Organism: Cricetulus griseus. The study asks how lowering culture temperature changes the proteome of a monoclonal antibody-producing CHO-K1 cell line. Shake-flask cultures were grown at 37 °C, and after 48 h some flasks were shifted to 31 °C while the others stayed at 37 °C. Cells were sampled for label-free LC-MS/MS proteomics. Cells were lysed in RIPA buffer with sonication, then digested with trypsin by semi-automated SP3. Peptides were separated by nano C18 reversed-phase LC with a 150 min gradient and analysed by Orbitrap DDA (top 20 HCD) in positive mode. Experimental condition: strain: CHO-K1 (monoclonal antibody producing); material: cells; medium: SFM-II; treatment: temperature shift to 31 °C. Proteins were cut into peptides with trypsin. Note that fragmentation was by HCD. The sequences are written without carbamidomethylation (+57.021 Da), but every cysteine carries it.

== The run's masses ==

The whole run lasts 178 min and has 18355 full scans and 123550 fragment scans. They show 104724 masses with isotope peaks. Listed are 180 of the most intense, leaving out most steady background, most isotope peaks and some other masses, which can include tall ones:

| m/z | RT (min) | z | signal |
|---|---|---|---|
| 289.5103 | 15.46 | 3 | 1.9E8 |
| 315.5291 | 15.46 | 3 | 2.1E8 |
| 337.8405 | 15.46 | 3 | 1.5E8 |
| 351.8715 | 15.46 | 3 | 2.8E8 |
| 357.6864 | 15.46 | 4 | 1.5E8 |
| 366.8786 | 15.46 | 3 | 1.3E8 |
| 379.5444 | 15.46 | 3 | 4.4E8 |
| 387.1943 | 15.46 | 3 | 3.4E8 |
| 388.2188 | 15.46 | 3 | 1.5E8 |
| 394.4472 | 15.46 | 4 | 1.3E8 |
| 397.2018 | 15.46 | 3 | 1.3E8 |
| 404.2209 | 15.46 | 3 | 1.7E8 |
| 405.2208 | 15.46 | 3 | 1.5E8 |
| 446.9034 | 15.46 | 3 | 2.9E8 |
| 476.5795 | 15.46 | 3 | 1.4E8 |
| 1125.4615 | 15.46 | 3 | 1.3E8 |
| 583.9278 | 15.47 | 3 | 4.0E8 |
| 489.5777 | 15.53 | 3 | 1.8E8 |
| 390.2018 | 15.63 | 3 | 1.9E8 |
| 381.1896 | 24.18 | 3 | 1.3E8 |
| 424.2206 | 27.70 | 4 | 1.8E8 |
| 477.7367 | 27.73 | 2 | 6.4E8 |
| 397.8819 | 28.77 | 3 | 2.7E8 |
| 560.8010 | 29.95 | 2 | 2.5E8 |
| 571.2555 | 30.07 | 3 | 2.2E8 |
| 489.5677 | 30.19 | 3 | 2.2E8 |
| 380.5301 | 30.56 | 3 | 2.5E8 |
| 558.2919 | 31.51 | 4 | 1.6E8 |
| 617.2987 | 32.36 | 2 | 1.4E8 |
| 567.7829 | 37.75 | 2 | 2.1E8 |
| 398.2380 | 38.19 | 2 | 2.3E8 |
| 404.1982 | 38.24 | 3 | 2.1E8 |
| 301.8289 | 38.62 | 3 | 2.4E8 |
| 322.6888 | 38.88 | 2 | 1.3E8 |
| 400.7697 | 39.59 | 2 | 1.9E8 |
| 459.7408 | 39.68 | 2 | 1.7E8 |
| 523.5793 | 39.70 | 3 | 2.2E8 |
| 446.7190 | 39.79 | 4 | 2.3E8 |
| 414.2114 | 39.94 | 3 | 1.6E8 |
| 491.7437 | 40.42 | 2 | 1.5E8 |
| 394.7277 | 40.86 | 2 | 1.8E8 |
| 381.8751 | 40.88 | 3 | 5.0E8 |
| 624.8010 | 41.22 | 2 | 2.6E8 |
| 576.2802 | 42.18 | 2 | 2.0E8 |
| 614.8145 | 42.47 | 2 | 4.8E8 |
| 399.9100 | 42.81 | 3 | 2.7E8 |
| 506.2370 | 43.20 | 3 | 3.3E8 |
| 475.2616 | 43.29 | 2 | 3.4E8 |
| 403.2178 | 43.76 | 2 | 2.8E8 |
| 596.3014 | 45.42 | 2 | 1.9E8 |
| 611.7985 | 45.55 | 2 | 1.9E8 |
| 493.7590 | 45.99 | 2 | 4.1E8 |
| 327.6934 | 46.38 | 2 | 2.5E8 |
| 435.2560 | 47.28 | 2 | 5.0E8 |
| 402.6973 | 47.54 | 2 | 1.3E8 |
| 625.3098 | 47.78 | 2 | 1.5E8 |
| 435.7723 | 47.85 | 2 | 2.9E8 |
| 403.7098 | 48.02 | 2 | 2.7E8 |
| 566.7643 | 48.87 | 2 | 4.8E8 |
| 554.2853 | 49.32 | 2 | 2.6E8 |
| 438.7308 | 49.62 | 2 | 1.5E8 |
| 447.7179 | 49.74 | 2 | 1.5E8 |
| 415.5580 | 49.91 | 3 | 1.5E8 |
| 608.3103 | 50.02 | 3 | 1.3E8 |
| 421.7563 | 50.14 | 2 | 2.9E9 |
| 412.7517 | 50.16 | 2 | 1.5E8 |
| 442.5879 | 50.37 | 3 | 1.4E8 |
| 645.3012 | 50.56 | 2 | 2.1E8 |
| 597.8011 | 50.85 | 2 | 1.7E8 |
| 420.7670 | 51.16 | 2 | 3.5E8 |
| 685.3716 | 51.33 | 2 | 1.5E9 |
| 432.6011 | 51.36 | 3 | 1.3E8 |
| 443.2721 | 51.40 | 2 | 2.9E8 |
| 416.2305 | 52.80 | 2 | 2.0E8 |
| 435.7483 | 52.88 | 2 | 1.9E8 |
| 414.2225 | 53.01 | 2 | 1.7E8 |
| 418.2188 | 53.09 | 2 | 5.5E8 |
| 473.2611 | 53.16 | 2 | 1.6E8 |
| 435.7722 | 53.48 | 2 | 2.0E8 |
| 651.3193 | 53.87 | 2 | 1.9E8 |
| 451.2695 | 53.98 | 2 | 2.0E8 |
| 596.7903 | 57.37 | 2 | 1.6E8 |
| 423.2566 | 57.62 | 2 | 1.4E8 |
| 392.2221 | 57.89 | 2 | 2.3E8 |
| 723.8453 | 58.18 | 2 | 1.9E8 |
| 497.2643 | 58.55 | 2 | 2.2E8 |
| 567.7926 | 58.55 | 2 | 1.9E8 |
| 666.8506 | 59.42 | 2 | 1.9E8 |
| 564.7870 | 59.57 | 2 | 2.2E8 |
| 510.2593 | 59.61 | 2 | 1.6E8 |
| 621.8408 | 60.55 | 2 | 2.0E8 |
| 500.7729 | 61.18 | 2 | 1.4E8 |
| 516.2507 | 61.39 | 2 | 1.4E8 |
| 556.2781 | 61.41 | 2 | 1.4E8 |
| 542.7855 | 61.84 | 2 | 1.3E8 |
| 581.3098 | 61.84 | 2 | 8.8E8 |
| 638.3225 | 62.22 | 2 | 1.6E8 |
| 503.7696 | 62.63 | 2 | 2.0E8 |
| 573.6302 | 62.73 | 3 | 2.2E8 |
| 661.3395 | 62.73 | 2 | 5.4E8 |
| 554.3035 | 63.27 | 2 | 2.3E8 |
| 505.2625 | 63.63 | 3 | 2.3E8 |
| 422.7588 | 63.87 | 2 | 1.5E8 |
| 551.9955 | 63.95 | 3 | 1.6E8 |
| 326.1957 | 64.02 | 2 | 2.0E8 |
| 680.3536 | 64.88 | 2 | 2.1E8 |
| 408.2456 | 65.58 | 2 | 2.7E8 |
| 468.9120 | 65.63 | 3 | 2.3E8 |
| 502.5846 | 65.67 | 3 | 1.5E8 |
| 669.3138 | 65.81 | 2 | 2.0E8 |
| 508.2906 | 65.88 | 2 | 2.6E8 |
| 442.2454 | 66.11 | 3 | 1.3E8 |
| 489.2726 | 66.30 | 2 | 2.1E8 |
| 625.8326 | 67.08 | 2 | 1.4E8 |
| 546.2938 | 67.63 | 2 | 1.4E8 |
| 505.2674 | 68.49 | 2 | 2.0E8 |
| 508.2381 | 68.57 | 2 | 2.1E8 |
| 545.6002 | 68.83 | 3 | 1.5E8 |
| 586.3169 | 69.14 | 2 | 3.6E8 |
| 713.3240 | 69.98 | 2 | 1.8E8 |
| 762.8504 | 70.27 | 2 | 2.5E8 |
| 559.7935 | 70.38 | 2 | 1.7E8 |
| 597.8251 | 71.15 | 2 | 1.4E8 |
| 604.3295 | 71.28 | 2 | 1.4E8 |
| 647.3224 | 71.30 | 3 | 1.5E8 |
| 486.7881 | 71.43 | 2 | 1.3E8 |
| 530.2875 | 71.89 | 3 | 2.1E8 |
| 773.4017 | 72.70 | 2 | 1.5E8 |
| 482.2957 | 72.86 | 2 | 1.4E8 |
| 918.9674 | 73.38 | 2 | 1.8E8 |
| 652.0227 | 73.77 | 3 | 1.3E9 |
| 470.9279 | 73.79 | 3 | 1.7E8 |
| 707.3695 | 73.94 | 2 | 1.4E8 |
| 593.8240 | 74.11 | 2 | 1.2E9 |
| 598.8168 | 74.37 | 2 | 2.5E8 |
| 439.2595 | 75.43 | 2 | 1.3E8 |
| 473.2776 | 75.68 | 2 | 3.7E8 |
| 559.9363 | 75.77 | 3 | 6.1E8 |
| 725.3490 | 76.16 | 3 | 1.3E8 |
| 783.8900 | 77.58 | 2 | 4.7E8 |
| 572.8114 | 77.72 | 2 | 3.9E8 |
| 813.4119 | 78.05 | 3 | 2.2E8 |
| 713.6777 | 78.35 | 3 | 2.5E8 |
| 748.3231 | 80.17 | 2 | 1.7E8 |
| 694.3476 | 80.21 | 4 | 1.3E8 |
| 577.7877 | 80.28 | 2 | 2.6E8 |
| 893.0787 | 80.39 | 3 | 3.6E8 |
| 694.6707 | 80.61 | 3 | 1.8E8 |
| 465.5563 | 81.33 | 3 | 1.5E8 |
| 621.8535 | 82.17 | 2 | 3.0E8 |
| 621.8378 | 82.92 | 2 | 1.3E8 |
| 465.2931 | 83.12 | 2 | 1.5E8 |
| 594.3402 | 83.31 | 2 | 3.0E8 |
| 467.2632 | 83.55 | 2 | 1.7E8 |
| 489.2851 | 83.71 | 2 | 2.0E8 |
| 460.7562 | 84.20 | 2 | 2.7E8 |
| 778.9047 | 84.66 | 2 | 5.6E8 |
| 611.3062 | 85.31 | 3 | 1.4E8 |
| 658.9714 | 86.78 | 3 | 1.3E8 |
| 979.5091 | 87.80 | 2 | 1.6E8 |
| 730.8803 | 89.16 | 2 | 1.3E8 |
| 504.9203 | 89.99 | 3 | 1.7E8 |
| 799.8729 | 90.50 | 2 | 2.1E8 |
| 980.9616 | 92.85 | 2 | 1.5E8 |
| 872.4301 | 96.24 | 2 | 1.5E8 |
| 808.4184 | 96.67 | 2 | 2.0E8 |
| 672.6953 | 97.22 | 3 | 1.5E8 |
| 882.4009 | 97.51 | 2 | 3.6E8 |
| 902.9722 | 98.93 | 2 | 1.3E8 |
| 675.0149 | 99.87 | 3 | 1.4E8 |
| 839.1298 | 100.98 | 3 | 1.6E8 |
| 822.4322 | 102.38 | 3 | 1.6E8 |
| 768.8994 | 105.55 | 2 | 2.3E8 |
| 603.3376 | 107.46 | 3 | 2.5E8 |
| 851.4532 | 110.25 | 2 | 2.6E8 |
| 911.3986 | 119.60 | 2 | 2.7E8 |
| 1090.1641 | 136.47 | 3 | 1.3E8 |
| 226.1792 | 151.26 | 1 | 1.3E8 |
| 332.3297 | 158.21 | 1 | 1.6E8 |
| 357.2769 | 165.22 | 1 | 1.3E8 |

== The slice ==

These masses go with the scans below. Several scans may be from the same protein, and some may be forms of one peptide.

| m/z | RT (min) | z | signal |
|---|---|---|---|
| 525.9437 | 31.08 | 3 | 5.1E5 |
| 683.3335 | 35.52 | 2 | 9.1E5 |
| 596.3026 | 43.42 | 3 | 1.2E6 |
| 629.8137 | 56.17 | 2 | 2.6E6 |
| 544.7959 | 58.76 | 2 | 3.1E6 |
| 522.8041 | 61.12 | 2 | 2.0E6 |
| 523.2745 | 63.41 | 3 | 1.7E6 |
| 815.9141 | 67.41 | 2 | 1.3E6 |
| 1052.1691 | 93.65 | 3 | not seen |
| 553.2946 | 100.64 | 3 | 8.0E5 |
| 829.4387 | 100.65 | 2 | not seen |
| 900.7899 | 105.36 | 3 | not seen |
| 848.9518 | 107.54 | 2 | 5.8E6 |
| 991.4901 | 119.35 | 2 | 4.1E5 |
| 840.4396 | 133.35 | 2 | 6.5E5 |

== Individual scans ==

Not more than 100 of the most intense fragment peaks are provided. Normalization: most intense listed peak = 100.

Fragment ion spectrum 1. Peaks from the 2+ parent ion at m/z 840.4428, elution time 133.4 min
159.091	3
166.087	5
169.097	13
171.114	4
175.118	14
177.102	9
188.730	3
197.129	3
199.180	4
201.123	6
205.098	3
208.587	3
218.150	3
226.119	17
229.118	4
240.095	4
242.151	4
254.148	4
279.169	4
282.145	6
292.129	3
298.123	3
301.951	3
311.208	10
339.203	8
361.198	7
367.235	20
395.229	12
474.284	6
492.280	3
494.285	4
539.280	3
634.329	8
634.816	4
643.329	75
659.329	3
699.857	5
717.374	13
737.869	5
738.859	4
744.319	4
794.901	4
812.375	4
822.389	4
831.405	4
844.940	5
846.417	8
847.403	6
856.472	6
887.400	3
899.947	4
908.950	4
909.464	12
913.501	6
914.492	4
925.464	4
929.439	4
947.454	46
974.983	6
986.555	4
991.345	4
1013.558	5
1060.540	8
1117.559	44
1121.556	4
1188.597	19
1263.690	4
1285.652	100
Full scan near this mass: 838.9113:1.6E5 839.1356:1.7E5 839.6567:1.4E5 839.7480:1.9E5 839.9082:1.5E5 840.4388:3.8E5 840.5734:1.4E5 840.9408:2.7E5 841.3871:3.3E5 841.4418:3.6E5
Peak identities: y11 1285.652; y11(2+) 643.329; y7 947.454; y9 1117.559; a4 367.235; y10 1188.597; internal PAG 226.119; y1 175.118; internal PA 169.097; y5 717.374; b4 395.229; y11-H2O(2+) 634.329; y6 846.417; internal IPAG 339.203; y8 1060.540; y2 361.198; y3 474.284; b3 282.145; y11-NH3(2+) 634.816; internal AGL 242.151; y7-H2O 929.439; internal GI 171.114; a3 254.148; W immonium 159.091; b5 492.280
Peptide candidates:
#1 (pyro)-QGIIPAGLTENELWR [99%]

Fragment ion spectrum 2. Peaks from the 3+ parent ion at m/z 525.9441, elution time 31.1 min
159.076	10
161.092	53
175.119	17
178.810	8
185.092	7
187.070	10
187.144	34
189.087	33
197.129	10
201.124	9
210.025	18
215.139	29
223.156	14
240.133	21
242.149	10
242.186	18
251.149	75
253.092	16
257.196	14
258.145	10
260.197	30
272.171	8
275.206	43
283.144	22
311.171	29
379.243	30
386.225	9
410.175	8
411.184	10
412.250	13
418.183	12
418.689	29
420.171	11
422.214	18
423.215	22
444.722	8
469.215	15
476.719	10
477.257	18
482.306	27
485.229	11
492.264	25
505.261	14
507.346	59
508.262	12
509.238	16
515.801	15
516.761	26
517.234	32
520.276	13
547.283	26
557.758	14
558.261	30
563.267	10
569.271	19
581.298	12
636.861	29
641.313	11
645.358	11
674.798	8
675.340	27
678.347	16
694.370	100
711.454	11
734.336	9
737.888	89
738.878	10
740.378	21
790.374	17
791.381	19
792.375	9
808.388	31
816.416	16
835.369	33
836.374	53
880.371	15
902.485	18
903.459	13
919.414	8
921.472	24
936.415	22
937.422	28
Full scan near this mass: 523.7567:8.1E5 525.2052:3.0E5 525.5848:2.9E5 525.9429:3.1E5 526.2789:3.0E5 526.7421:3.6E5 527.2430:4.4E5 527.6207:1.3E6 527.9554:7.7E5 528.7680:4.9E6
Peak identities: y11(2+) 694.370; y12(2+) 737.888; a2 161.092; b2 189.087; y10(2+) 636.861; y12(3+) 492.264; y7 902.485; y8(2+) 515.801; precursor-NH3(3+) 520.276; y5 645.358; y2-NH3 258.145
Peptide candidates:
#1 TSDLEKEKEQLQK [99%]

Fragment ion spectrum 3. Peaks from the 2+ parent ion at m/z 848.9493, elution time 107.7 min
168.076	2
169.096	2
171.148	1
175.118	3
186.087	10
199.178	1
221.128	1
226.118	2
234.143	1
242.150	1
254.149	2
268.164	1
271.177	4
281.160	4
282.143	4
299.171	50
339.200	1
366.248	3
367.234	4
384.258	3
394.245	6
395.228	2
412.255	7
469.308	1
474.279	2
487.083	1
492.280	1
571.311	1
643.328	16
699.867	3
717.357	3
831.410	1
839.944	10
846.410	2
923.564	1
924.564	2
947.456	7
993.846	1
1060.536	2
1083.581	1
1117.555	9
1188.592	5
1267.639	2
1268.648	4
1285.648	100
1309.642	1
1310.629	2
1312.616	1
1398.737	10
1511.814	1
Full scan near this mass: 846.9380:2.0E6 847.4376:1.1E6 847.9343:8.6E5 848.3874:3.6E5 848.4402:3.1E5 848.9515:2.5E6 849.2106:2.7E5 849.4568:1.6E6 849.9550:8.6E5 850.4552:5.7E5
Compared with scan 1, the neutral mass is about 17.01 Da heavier. The peaks in common include scan 1's y5, y6, y7, y8, y9, y10, y11 and y11(2+).
Peak identities: y11 1285.648; b3 299.171; y11(2+) 643.328; b2 186.087; precursor-H2O(2+) 839.944; y12 1398.737; y9 1117.555; y7 947.456; b4 412.255; b4-H2O 394.245; y10 1188.592; b3-H2O 281.160; b3-NH3 282.143; a3 271.177; y11-H2O 13C 1268.648; y12(2+) 699.867; a4 384.258; y5 717.357; y1 175.118; y8 1060.536; y11-H2O 1267.639; y6 846.410; internal PAG 226.118; y3 474.279; internal PA 169.096; b2-H2O 168.076; b4-NH3 395.228; internal AGL 242.150; y13 1511.814; internal IPAG 339.200; b5-NH3 492.280
Peptide candidates:
#1 QGIIPAGLTENELWR [99%]

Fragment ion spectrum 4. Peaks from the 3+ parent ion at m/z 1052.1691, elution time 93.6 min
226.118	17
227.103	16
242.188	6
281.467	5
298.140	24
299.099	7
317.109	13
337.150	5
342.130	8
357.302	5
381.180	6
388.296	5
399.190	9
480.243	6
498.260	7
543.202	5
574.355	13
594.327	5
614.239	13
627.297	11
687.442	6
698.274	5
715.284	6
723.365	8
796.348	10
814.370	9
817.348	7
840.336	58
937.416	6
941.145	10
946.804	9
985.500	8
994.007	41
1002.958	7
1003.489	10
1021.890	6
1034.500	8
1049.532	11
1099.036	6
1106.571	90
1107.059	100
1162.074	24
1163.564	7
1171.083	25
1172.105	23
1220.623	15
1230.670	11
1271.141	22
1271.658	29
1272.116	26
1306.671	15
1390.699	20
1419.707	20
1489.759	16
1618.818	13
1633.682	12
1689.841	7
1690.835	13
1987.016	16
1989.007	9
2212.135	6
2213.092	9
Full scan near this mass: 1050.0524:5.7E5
Peak identities: y20(2+) 1106.571; y18(2+) 994.007; y21(2+) 1171.083; internal PEA 298.140; y21-H2O(2+) 1162.074; y23(2+) 1271.141; y26(2+) 1419.707; y12 1390.699; internal PQ 226.118; y18 1987.016; internal PE 227.103; y13 1489.759; y22(2+) 1220.623; y24(2+) 1306.671; y15 13C 1690.835; y14 1618.818; b6 614.239; b3 317.109; y5 574.355; internal PEATVE 627.297; y19-NH3(2+) 1049.532; y11 1230.670; b8-H2O 796.348; y26(3+) 946.804; internal PEAT 399.190; b8 814.370; internal DPE 342.130; y18-NH3(2+) 985.500; y15 1689.841; b3-H2O 299.099; y20 2212.135; y6 687.442; b7 715.284; internal LK 242.188; internal PQPSLA 594.327; b5 543.202; b7-NH3 698.274; y3 388.296
Peptide candidates:
#1 NSDPEATVEPQPSLAEVCSAQQELGELKK [99%]

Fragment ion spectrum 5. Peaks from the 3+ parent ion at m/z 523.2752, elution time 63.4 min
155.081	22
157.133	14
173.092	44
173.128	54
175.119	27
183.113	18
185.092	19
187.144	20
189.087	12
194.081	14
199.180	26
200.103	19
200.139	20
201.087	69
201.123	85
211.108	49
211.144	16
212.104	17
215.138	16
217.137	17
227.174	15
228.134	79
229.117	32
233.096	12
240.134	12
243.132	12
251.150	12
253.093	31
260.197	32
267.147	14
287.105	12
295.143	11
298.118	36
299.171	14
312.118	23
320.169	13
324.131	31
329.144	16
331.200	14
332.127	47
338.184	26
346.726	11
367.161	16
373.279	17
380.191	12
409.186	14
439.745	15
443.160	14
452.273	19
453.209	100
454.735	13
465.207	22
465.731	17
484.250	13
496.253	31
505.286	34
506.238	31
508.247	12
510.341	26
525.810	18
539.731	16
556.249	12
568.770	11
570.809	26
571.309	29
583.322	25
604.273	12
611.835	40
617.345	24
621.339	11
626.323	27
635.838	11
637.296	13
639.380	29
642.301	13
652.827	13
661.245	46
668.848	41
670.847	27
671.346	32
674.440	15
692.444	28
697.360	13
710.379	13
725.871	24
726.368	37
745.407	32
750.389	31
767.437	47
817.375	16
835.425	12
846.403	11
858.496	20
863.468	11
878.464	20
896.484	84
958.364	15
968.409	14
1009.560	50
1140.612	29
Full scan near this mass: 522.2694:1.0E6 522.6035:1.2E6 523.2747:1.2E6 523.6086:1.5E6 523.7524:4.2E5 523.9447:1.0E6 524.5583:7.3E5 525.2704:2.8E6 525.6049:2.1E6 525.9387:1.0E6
Peak identities: y7 896.484; b2 228.134; y8 1009.560; b2-NH3 211.108; y6 767.437; internal AEM 332.127; y12-NH3(2+) 726.368; y8(2+) 505.286; y2 260.197; y11(2+) 13C 671.346; y9(2+) 13C 571.309; y9 1140.612; y5 639.380; y10-H2O(2+) 626.323; y11(2+) 670.847; y4 510.341; y9(2+) 570.809; y12-H2O(2+) 725.871; a2 200.139; y7-H2O 878.464; y3(2+) 187.144; y3 373.279; internal QAE 329.144; y7-H2O(2+) 439.745; b3 299.171; internal EHL 380.191; internal QEHL 508.247
Peptide candidates:
#1 VQAEMLEQEHLIK [99%]

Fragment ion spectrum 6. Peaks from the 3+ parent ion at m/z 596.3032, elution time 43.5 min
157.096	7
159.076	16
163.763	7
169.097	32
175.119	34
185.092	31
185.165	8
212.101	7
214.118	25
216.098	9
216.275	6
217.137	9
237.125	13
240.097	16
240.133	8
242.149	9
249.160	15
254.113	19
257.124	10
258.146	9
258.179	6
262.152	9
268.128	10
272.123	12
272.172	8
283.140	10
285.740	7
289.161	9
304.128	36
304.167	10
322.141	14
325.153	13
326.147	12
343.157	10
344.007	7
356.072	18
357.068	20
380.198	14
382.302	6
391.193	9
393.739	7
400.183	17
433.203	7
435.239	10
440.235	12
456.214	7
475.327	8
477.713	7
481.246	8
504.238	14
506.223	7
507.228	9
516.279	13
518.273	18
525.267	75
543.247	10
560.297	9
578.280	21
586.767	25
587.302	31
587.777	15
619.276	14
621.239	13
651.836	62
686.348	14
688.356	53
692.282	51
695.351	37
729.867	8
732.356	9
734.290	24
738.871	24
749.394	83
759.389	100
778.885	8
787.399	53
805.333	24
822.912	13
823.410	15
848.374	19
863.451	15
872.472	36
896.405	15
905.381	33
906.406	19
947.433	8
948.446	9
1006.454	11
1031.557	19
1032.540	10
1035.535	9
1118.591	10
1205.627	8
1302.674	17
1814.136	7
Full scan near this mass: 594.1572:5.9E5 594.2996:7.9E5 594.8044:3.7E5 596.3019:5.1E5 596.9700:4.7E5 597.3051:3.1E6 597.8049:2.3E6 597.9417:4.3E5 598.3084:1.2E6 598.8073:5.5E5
Peak identities: y15(3+) 525.267; y12(2+) 651.836; y15(2+) 787.399; y13(2+) 695.351; b3 214.118; y14(2+) 738.871; y9 1031.557; internal PSS-H2O 254.113; y12 1302.674; y16(2+) 13C 823.410; y7 863.451; y13-H2O(2+) 686.348; b5-H2O 380.198; y9(2+) 516.279; y16(2+) 822.912; internal PSS 272.123; y10 1118.591; y11 1205.627; y4 475.327; y14-H2O(2+) 729.867; y15-NH3(2+) 778.885; internal AAP 240.133; y2-NH3 258.179
Peptide candidates:
#1 AAAPSSPSSPAEMQSLKK [99%]

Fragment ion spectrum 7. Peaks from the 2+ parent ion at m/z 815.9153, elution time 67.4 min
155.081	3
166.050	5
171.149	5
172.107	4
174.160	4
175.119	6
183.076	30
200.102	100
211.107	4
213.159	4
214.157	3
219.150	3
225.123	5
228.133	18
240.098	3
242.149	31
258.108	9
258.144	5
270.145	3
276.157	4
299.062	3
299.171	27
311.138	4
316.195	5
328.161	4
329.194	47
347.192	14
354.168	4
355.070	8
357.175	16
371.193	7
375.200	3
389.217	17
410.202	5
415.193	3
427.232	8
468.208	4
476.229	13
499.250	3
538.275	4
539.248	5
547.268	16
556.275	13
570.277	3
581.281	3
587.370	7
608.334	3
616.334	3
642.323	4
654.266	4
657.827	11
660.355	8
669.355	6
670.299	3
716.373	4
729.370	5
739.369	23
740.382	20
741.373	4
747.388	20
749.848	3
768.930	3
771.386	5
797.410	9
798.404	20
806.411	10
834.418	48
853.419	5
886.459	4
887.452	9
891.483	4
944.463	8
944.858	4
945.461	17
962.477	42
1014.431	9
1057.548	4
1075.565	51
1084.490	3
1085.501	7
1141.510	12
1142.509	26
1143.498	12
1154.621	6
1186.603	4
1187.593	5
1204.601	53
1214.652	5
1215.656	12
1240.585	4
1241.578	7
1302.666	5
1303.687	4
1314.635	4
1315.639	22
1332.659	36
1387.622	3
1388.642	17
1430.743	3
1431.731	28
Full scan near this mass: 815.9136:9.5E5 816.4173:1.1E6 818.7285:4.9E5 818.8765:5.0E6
Peak identities: b2 200.102; y11 1204.601; y10 1075.565; y8 834.418; y9 962.477; y12 1332.659; b2-NH3 183.076; y13 1431.731; b3 299.171; y12-NH3 1315.639; y7 747.388; internal QV 228.133; y9-NH3 945.461; y5 547.268; internal VQE 357.175; y3 347.192; y4 476.229; b5 556.275; y12-H2O(2+) 657.827; internal QE 258.108; b7 797.410; b4 427.232; y6 660.355; y9-H2O 944.463; internal QEL 371.193; b6 669.355; b4-NH3 410.202; y14-H2O(2+) 771.386; y7-H2O 729.370; y2-H2O 258.144; b5-NH3 539.248; y11-H2O 1186.603; a2 172.107; y13(2+) 716.373; y2 276.157; y10-H2O 1057.548; y12-H2O 1314.635; internal QE-H2O 240.098; internal QELQ 499.250
Peptide candidates:
#1 AQVQELQSSLAEAEK [99%]
Likely interfering peptide: IQFVGACNPPTDPGR, charge 2, m/z 814.89; its peaks: y1 175.119; b2 242.149; y3 329.194; b3 389.217; y6 642.323; y7 739.369; y8 853.419; y11 1141.510

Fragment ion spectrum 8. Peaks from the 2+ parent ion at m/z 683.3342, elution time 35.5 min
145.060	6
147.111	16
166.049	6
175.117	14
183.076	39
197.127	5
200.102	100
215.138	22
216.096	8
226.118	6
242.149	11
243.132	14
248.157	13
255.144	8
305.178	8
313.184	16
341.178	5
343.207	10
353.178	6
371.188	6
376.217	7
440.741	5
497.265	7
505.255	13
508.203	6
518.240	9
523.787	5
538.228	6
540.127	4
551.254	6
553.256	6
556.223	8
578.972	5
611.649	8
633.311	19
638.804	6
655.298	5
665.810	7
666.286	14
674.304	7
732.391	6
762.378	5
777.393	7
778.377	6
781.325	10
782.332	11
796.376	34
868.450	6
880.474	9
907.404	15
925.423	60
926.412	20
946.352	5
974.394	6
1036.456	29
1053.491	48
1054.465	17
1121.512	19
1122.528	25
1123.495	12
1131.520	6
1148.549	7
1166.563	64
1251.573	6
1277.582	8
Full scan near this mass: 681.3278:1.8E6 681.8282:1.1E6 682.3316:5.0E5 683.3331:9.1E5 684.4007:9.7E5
Peak identities: b2 200.102; y9 1166.563; y7 925.423; y8 1053.491; b2-NH3 183.076; y6 796.376; y8-NH3 1036.456; y5 633.311; b3 313.184; y1 147.111; y7-H2O 907.404; y2 248.157; y4 505.255; internal QL 242.149; y8-H2O(2+) 518.240; y10-NH3 1277.582; y9-H2O 1148.549; y3 376.217; y10-H2O(2+) 638.804; y6-H2O 778.377; b5-NH3 553.256; internal LQE 371.188; internal LQE-H2O 353.178
Peptide candidates:
#1 AQLQEYQEQTK [99%]

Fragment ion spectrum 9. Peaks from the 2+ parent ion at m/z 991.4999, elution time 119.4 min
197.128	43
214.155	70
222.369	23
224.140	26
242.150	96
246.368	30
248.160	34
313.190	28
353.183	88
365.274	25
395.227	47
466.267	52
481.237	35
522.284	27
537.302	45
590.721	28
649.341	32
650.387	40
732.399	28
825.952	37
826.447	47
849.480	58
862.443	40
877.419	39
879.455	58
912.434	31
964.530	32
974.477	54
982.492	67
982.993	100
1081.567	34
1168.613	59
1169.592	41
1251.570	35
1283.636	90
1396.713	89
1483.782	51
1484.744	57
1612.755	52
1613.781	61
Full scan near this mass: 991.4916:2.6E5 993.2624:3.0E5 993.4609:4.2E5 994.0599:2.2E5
Peak identities: precursor-NH3(2+) 982.993; b2 242.150; y12 1283.636; y13 1396.713; b3-NH3 353.183; a2 214.155; precursor-H2O(2+) 982.492; y11 1168.613; y8 849.480; y4 466.267; y3 395.227; y5 537.302; y6 650.387; b4-H2O 481.237; y2 248.160; y10 1081.567; b2-H2O 224.140
Peptide candidates:
#1 QLQESLDSTMAQLAAFTK [99%]

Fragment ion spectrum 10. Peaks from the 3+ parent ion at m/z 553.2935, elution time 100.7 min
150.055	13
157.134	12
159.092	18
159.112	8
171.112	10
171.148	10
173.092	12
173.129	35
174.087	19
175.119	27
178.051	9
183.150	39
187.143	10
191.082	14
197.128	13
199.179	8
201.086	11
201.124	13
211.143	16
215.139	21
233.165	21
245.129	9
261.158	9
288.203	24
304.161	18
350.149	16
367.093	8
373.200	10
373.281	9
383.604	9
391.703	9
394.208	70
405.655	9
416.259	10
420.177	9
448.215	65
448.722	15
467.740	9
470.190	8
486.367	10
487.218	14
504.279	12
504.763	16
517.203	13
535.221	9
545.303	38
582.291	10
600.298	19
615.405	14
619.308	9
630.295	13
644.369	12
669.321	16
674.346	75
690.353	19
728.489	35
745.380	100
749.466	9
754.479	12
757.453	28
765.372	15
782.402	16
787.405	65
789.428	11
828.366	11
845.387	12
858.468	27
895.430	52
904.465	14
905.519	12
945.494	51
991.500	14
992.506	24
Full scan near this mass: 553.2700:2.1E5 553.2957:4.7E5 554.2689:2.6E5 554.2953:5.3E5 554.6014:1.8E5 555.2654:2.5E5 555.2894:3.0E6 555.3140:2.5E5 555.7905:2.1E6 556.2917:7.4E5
Peak identities: y6 745.380; y5 674.346; y8 945.494; y4 545.303; y1 175.119; y7 858.468; y2 288.203; b2 215.139; b6 600.298; b8-H2O 782.402; b2-H2O 197.128; a2 187.143; b6-H2O 582.291; y3 416.259; y6(2+) 373.200
Peptide candidates:
#1 LTAENALSLAEEQIR [99%]

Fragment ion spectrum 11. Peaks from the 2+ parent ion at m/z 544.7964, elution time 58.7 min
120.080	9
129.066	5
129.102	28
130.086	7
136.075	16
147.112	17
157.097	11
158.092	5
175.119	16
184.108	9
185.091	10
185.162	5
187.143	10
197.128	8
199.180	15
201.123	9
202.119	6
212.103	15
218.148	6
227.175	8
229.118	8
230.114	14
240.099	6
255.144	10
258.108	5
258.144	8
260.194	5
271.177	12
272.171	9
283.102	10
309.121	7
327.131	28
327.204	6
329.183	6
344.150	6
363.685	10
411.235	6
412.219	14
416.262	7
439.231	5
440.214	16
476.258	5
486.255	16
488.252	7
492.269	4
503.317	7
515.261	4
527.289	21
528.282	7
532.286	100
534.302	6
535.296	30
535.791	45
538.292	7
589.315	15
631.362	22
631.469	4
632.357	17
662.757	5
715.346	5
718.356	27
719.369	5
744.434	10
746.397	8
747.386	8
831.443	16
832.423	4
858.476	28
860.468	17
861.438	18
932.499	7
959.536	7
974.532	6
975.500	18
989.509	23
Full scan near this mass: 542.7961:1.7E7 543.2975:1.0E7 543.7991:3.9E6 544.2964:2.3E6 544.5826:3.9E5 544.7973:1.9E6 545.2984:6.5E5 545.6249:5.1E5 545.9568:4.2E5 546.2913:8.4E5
Peak identities: precursor-H2O(2+) 535.791; a2 129.102; y6 718.356; y9 989.509; y1 147.112; y9-H2O(2+) 486.255; y7 831.443; y5 589.315; b2 157.097; y2-NH3 201.123; b3 258.144; y8 932.499; y1-NH3 130.086; y2 218.148
Peptide candidates:
#1 VGTLEEELAK [99%]

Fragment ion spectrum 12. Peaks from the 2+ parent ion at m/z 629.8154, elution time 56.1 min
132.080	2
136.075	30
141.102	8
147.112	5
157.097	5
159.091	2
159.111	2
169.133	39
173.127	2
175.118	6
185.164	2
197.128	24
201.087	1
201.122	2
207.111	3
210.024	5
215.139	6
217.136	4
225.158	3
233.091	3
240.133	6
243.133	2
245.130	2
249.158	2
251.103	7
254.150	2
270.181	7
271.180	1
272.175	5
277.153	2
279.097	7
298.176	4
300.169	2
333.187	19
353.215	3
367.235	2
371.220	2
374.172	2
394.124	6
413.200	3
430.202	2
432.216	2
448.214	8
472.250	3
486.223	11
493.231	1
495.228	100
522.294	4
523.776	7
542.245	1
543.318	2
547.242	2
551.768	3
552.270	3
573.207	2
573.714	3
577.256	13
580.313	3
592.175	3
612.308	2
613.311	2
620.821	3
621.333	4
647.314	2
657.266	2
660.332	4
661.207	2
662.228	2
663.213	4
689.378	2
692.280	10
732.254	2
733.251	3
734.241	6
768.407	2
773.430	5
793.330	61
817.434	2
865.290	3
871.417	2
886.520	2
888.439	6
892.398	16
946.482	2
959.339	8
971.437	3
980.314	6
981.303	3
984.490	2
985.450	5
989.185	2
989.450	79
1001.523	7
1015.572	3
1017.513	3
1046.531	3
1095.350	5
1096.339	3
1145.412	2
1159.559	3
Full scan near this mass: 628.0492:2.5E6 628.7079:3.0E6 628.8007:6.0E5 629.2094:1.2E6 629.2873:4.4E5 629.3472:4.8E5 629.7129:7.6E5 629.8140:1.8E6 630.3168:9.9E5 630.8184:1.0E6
Peak identities: y9(2+) 495.228; y9 989.450; y7 793.330; internal PV-CO 169.133; internal PV 197.128; y3 333.187; y8 892.398; y5 577.256; y9-H2O(2+) 486.223; y6 692.280; y4 448.214; b3 270.181; y1 175.118; b2 157.097; internal PVT 298.176; y10(2+) 13C 552.270; internal PVTD 413.200; y10(2+) 551.768; y11 1159.559; y9-H2O 971.437; y4-H2O 430.202; internal PVTDEN(deam) 657.266; b4 367.235; internal VT 201.122; internal VT-CO 173.127; internal PVTDE 542.245
Peptide candidates:
#1 VGIPVTDEN(deam)GTR [99%]

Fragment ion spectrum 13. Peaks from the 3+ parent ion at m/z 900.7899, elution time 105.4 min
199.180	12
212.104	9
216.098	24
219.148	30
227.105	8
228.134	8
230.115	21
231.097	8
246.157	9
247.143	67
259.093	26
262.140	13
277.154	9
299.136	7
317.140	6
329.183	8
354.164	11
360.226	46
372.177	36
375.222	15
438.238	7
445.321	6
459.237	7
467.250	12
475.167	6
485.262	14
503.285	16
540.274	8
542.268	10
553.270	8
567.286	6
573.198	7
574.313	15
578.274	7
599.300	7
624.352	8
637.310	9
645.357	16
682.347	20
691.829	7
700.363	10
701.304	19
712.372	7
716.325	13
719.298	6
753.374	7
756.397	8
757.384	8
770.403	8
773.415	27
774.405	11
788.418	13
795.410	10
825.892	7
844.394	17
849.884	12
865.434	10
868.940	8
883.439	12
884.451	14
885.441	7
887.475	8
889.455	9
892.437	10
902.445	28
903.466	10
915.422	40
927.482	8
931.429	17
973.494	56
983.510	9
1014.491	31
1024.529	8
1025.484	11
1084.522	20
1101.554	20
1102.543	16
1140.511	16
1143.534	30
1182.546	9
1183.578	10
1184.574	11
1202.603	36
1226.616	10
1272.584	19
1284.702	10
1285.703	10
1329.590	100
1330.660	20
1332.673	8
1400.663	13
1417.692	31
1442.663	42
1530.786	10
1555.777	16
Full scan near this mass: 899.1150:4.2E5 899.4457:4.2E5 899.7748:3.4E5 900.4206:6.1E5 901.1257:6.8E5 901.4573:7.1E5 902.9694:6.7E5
Peak identities: y9 973.494; y11 1202.603; b3 372.177; y13 1417.692; y7 773.415; b2 259.093; y12 1330.660; y10-NH3 1084.522; b6-H2O 682.347; y10 1101.554; y4 503.285; y6 645.357; y3 375.222; y5 574.313; b4 485.262; y8-H2O 884.451; y13-NH3 1400.663; y2 262.140; b4-H2O 467.250; b3-H2O 354.164; y14 1530.786; y14-NH3(2+) 757.384; a2 231.097; y7-NH3 756.397; b9-H2O 1024.529; internal INT 329.183; b5 599.300; y8-NH3 885.441
Peptide candidates:
#1 EELINTLQTQLSQTQAEQAAQLDK [99%]

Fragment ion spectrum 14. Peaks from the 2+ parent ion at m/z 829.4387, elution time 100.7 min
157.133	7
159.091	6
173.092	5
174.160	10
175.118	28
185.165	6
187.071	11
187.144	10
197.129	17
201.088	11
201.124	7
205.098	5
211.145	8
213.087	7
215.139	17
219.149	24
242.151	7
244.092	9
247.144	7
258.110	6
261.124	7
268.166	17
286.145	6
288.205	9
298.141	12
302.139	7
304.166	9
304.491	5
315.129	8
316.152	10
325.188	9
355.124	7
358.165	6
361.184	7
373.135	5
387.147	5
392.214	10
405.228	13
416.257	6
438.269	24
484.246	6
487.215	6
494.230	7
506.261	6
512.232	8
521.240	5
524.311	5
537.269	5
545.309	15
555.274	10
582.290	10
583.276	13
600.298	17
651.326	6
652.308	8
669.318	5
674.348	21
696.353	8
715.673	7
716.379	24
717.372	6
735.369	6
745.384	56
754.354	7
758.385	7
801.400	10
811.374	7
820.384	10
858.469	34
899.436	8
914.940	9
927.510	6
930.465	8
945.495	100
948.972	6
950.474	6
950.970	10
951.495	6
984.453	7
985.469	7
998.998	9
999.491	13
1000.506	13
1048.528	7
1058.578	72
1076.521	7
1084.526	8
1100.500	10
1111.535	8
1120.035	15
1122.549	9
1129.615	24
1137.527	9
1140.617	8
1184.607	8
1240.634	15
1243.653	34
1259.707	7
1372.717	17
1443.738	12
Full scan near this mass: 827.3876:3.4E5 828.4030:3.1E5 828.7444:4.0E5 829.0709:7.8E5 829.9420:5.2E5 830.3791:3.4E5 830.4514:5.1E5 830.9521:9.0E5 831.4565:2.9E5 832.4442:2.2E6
Same neutral mass as scan 10, at another charge and at about the same time. Shared peaks include scan 10's y1, y2, y3, y4, y5, y6, y7 and y8.
Peak identities: y8 945.495; y9 1058.578; y6 745.384; y11 1243.653; y7 858.469; y1 175.118; y10 1129.615; y5 674.348; b6 600.298; b3-H2O 268.166; b2-H2O 197.129; b2 215.139; y12 1372.717; y4 545.309; b6-NH3 583.276; y13 1443.738; internal AE 201.088; a2 187.144; b6-H2O 582.290; y2 288.205; internal EN 244.092; b5-NH3 512.232; b7-NH3 696.353; internal AEN 315.129; internal QI 242.151; internal LS 201.124; y3 416.257; internal EQ 258.110; internal TA 173.092
Peptide candidates:
#1 LTAENALSLAEEQIR [99%]

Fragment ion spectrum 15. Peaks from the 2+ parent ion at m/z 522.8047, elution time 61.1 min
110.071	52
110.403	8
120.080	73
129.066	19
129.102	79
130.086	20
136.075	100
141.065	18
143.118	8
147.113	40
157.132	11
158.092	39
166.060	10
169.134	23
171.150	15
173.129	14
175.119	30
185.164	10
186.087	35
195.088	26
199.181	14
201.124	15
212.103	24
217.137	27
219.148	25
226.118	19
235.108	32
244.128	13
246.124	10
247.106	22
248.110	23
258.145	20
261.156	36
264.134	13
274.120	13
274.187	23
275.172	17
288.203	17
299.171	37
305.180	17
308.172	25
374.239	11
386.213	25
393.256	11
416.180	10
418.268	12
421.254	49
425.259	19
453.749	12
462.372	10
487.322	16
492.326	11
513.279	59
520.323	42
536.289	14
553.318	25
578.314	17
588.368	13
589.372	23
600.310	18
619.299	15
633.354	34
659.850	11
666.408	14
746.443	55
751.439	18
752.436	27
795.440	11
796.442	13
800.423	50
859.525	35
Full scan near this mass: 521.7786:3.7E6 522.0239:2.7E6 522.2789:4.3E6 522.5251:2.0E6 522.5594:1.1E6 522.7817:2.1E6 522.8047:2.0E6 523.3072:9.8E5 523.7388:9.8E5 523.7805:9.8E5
Peak identities: y1-H2O 129.102; y7 746.443; y8-H2O(2+) 421.254; y1 147.113; a2 158.092; b3 299.171; b2 186.087; y8 859.525; y6 633.354; y6-H2O(2+) 308.172; y1-NH3 130.086; y3 305.180; y2-NH3 201.124; y4 418.268
Peptide candidates:
#1 NALLSQISAK [99%]
Likely interfering peptide: HGLLVPNNTTDQELQHIR, charge 4, m/z 522.02; its peaks: y1 175.119; b2 195.088; y2 288.203; y3 425.259; b5 520.323; y4 553.318; y5 666.408

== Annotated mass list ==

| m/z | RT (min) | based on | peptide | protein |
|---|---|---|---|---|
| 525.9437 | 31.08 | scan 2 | TSDLEKEKEQLQK | Golgb1 |
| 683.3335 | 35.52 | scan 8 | AQLQEYQEQTK | Golgb1 |
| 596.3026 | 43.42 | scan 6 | AAAPSSPSSPAEMQSLKK | Golgb1 |
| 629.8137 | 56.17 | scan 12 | VGIPVTDEN(deam)GTR | Sideroflexin-1 (A0A061ICT4) |
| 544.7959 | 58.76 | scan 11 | VGTLEEELAK | Golgb1 |
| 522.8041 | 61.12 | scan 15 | NALLSQISAK | Golgb1 |
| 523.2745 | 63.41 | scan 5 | VQAEMLEQEHLIK | Golgb1 |
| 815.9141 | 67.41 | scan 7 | AQVQELQSSLAEAEK | Golgb1 |
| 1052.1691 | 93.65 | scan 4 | NSDPEATVEPQPSLAEVCSAQQELGELKK | Golgb1 |
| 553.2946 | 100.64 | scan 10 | LTAENALSLAEEQIR | Golgb1 |
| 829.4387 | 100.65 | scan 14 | LTAENALSLAEEQIR | Golgb1 |
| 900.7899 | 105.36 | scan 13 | EELINTLQTQLSQTQAEQAAQLDK | Golgb1 |
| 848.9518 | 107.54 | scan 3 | QGIIPAGLTENELWR | Sideroflexin-1 (A0A061ICT4) |
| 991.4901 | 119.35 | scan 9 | QLQESLDSTMAQLAAFTK | Golgb1 |
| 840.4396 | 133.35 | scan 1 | (pyro)-QGIIPAGLTENELWR | Sideroflexin-1 (A0A061ICT4) |

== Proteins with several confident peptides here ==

- Scans 1, 3 and 12: 2 peptides of Sideroflexin-1 (H671_3g8534, A0A061ICT4). These scans cover residues 293-307 and 440-451 of its 559 residues.
- Scans 2, 4, 5, 6, 7, 8, 9, 10, 11, 13, 14 and 15: 11 peptides of Golgin subfamily B member 1 isoform X11 (Golgb1, A0A9J7JGC2). These scans cover residues 151-174, 1397-1411, 1640-1649, 1795-1807, 2054-2066, 2495-2504, 2799-2816, 3477-3494, 3532-3542, 3733-3761 and 3771-3785 of its 3866 residues.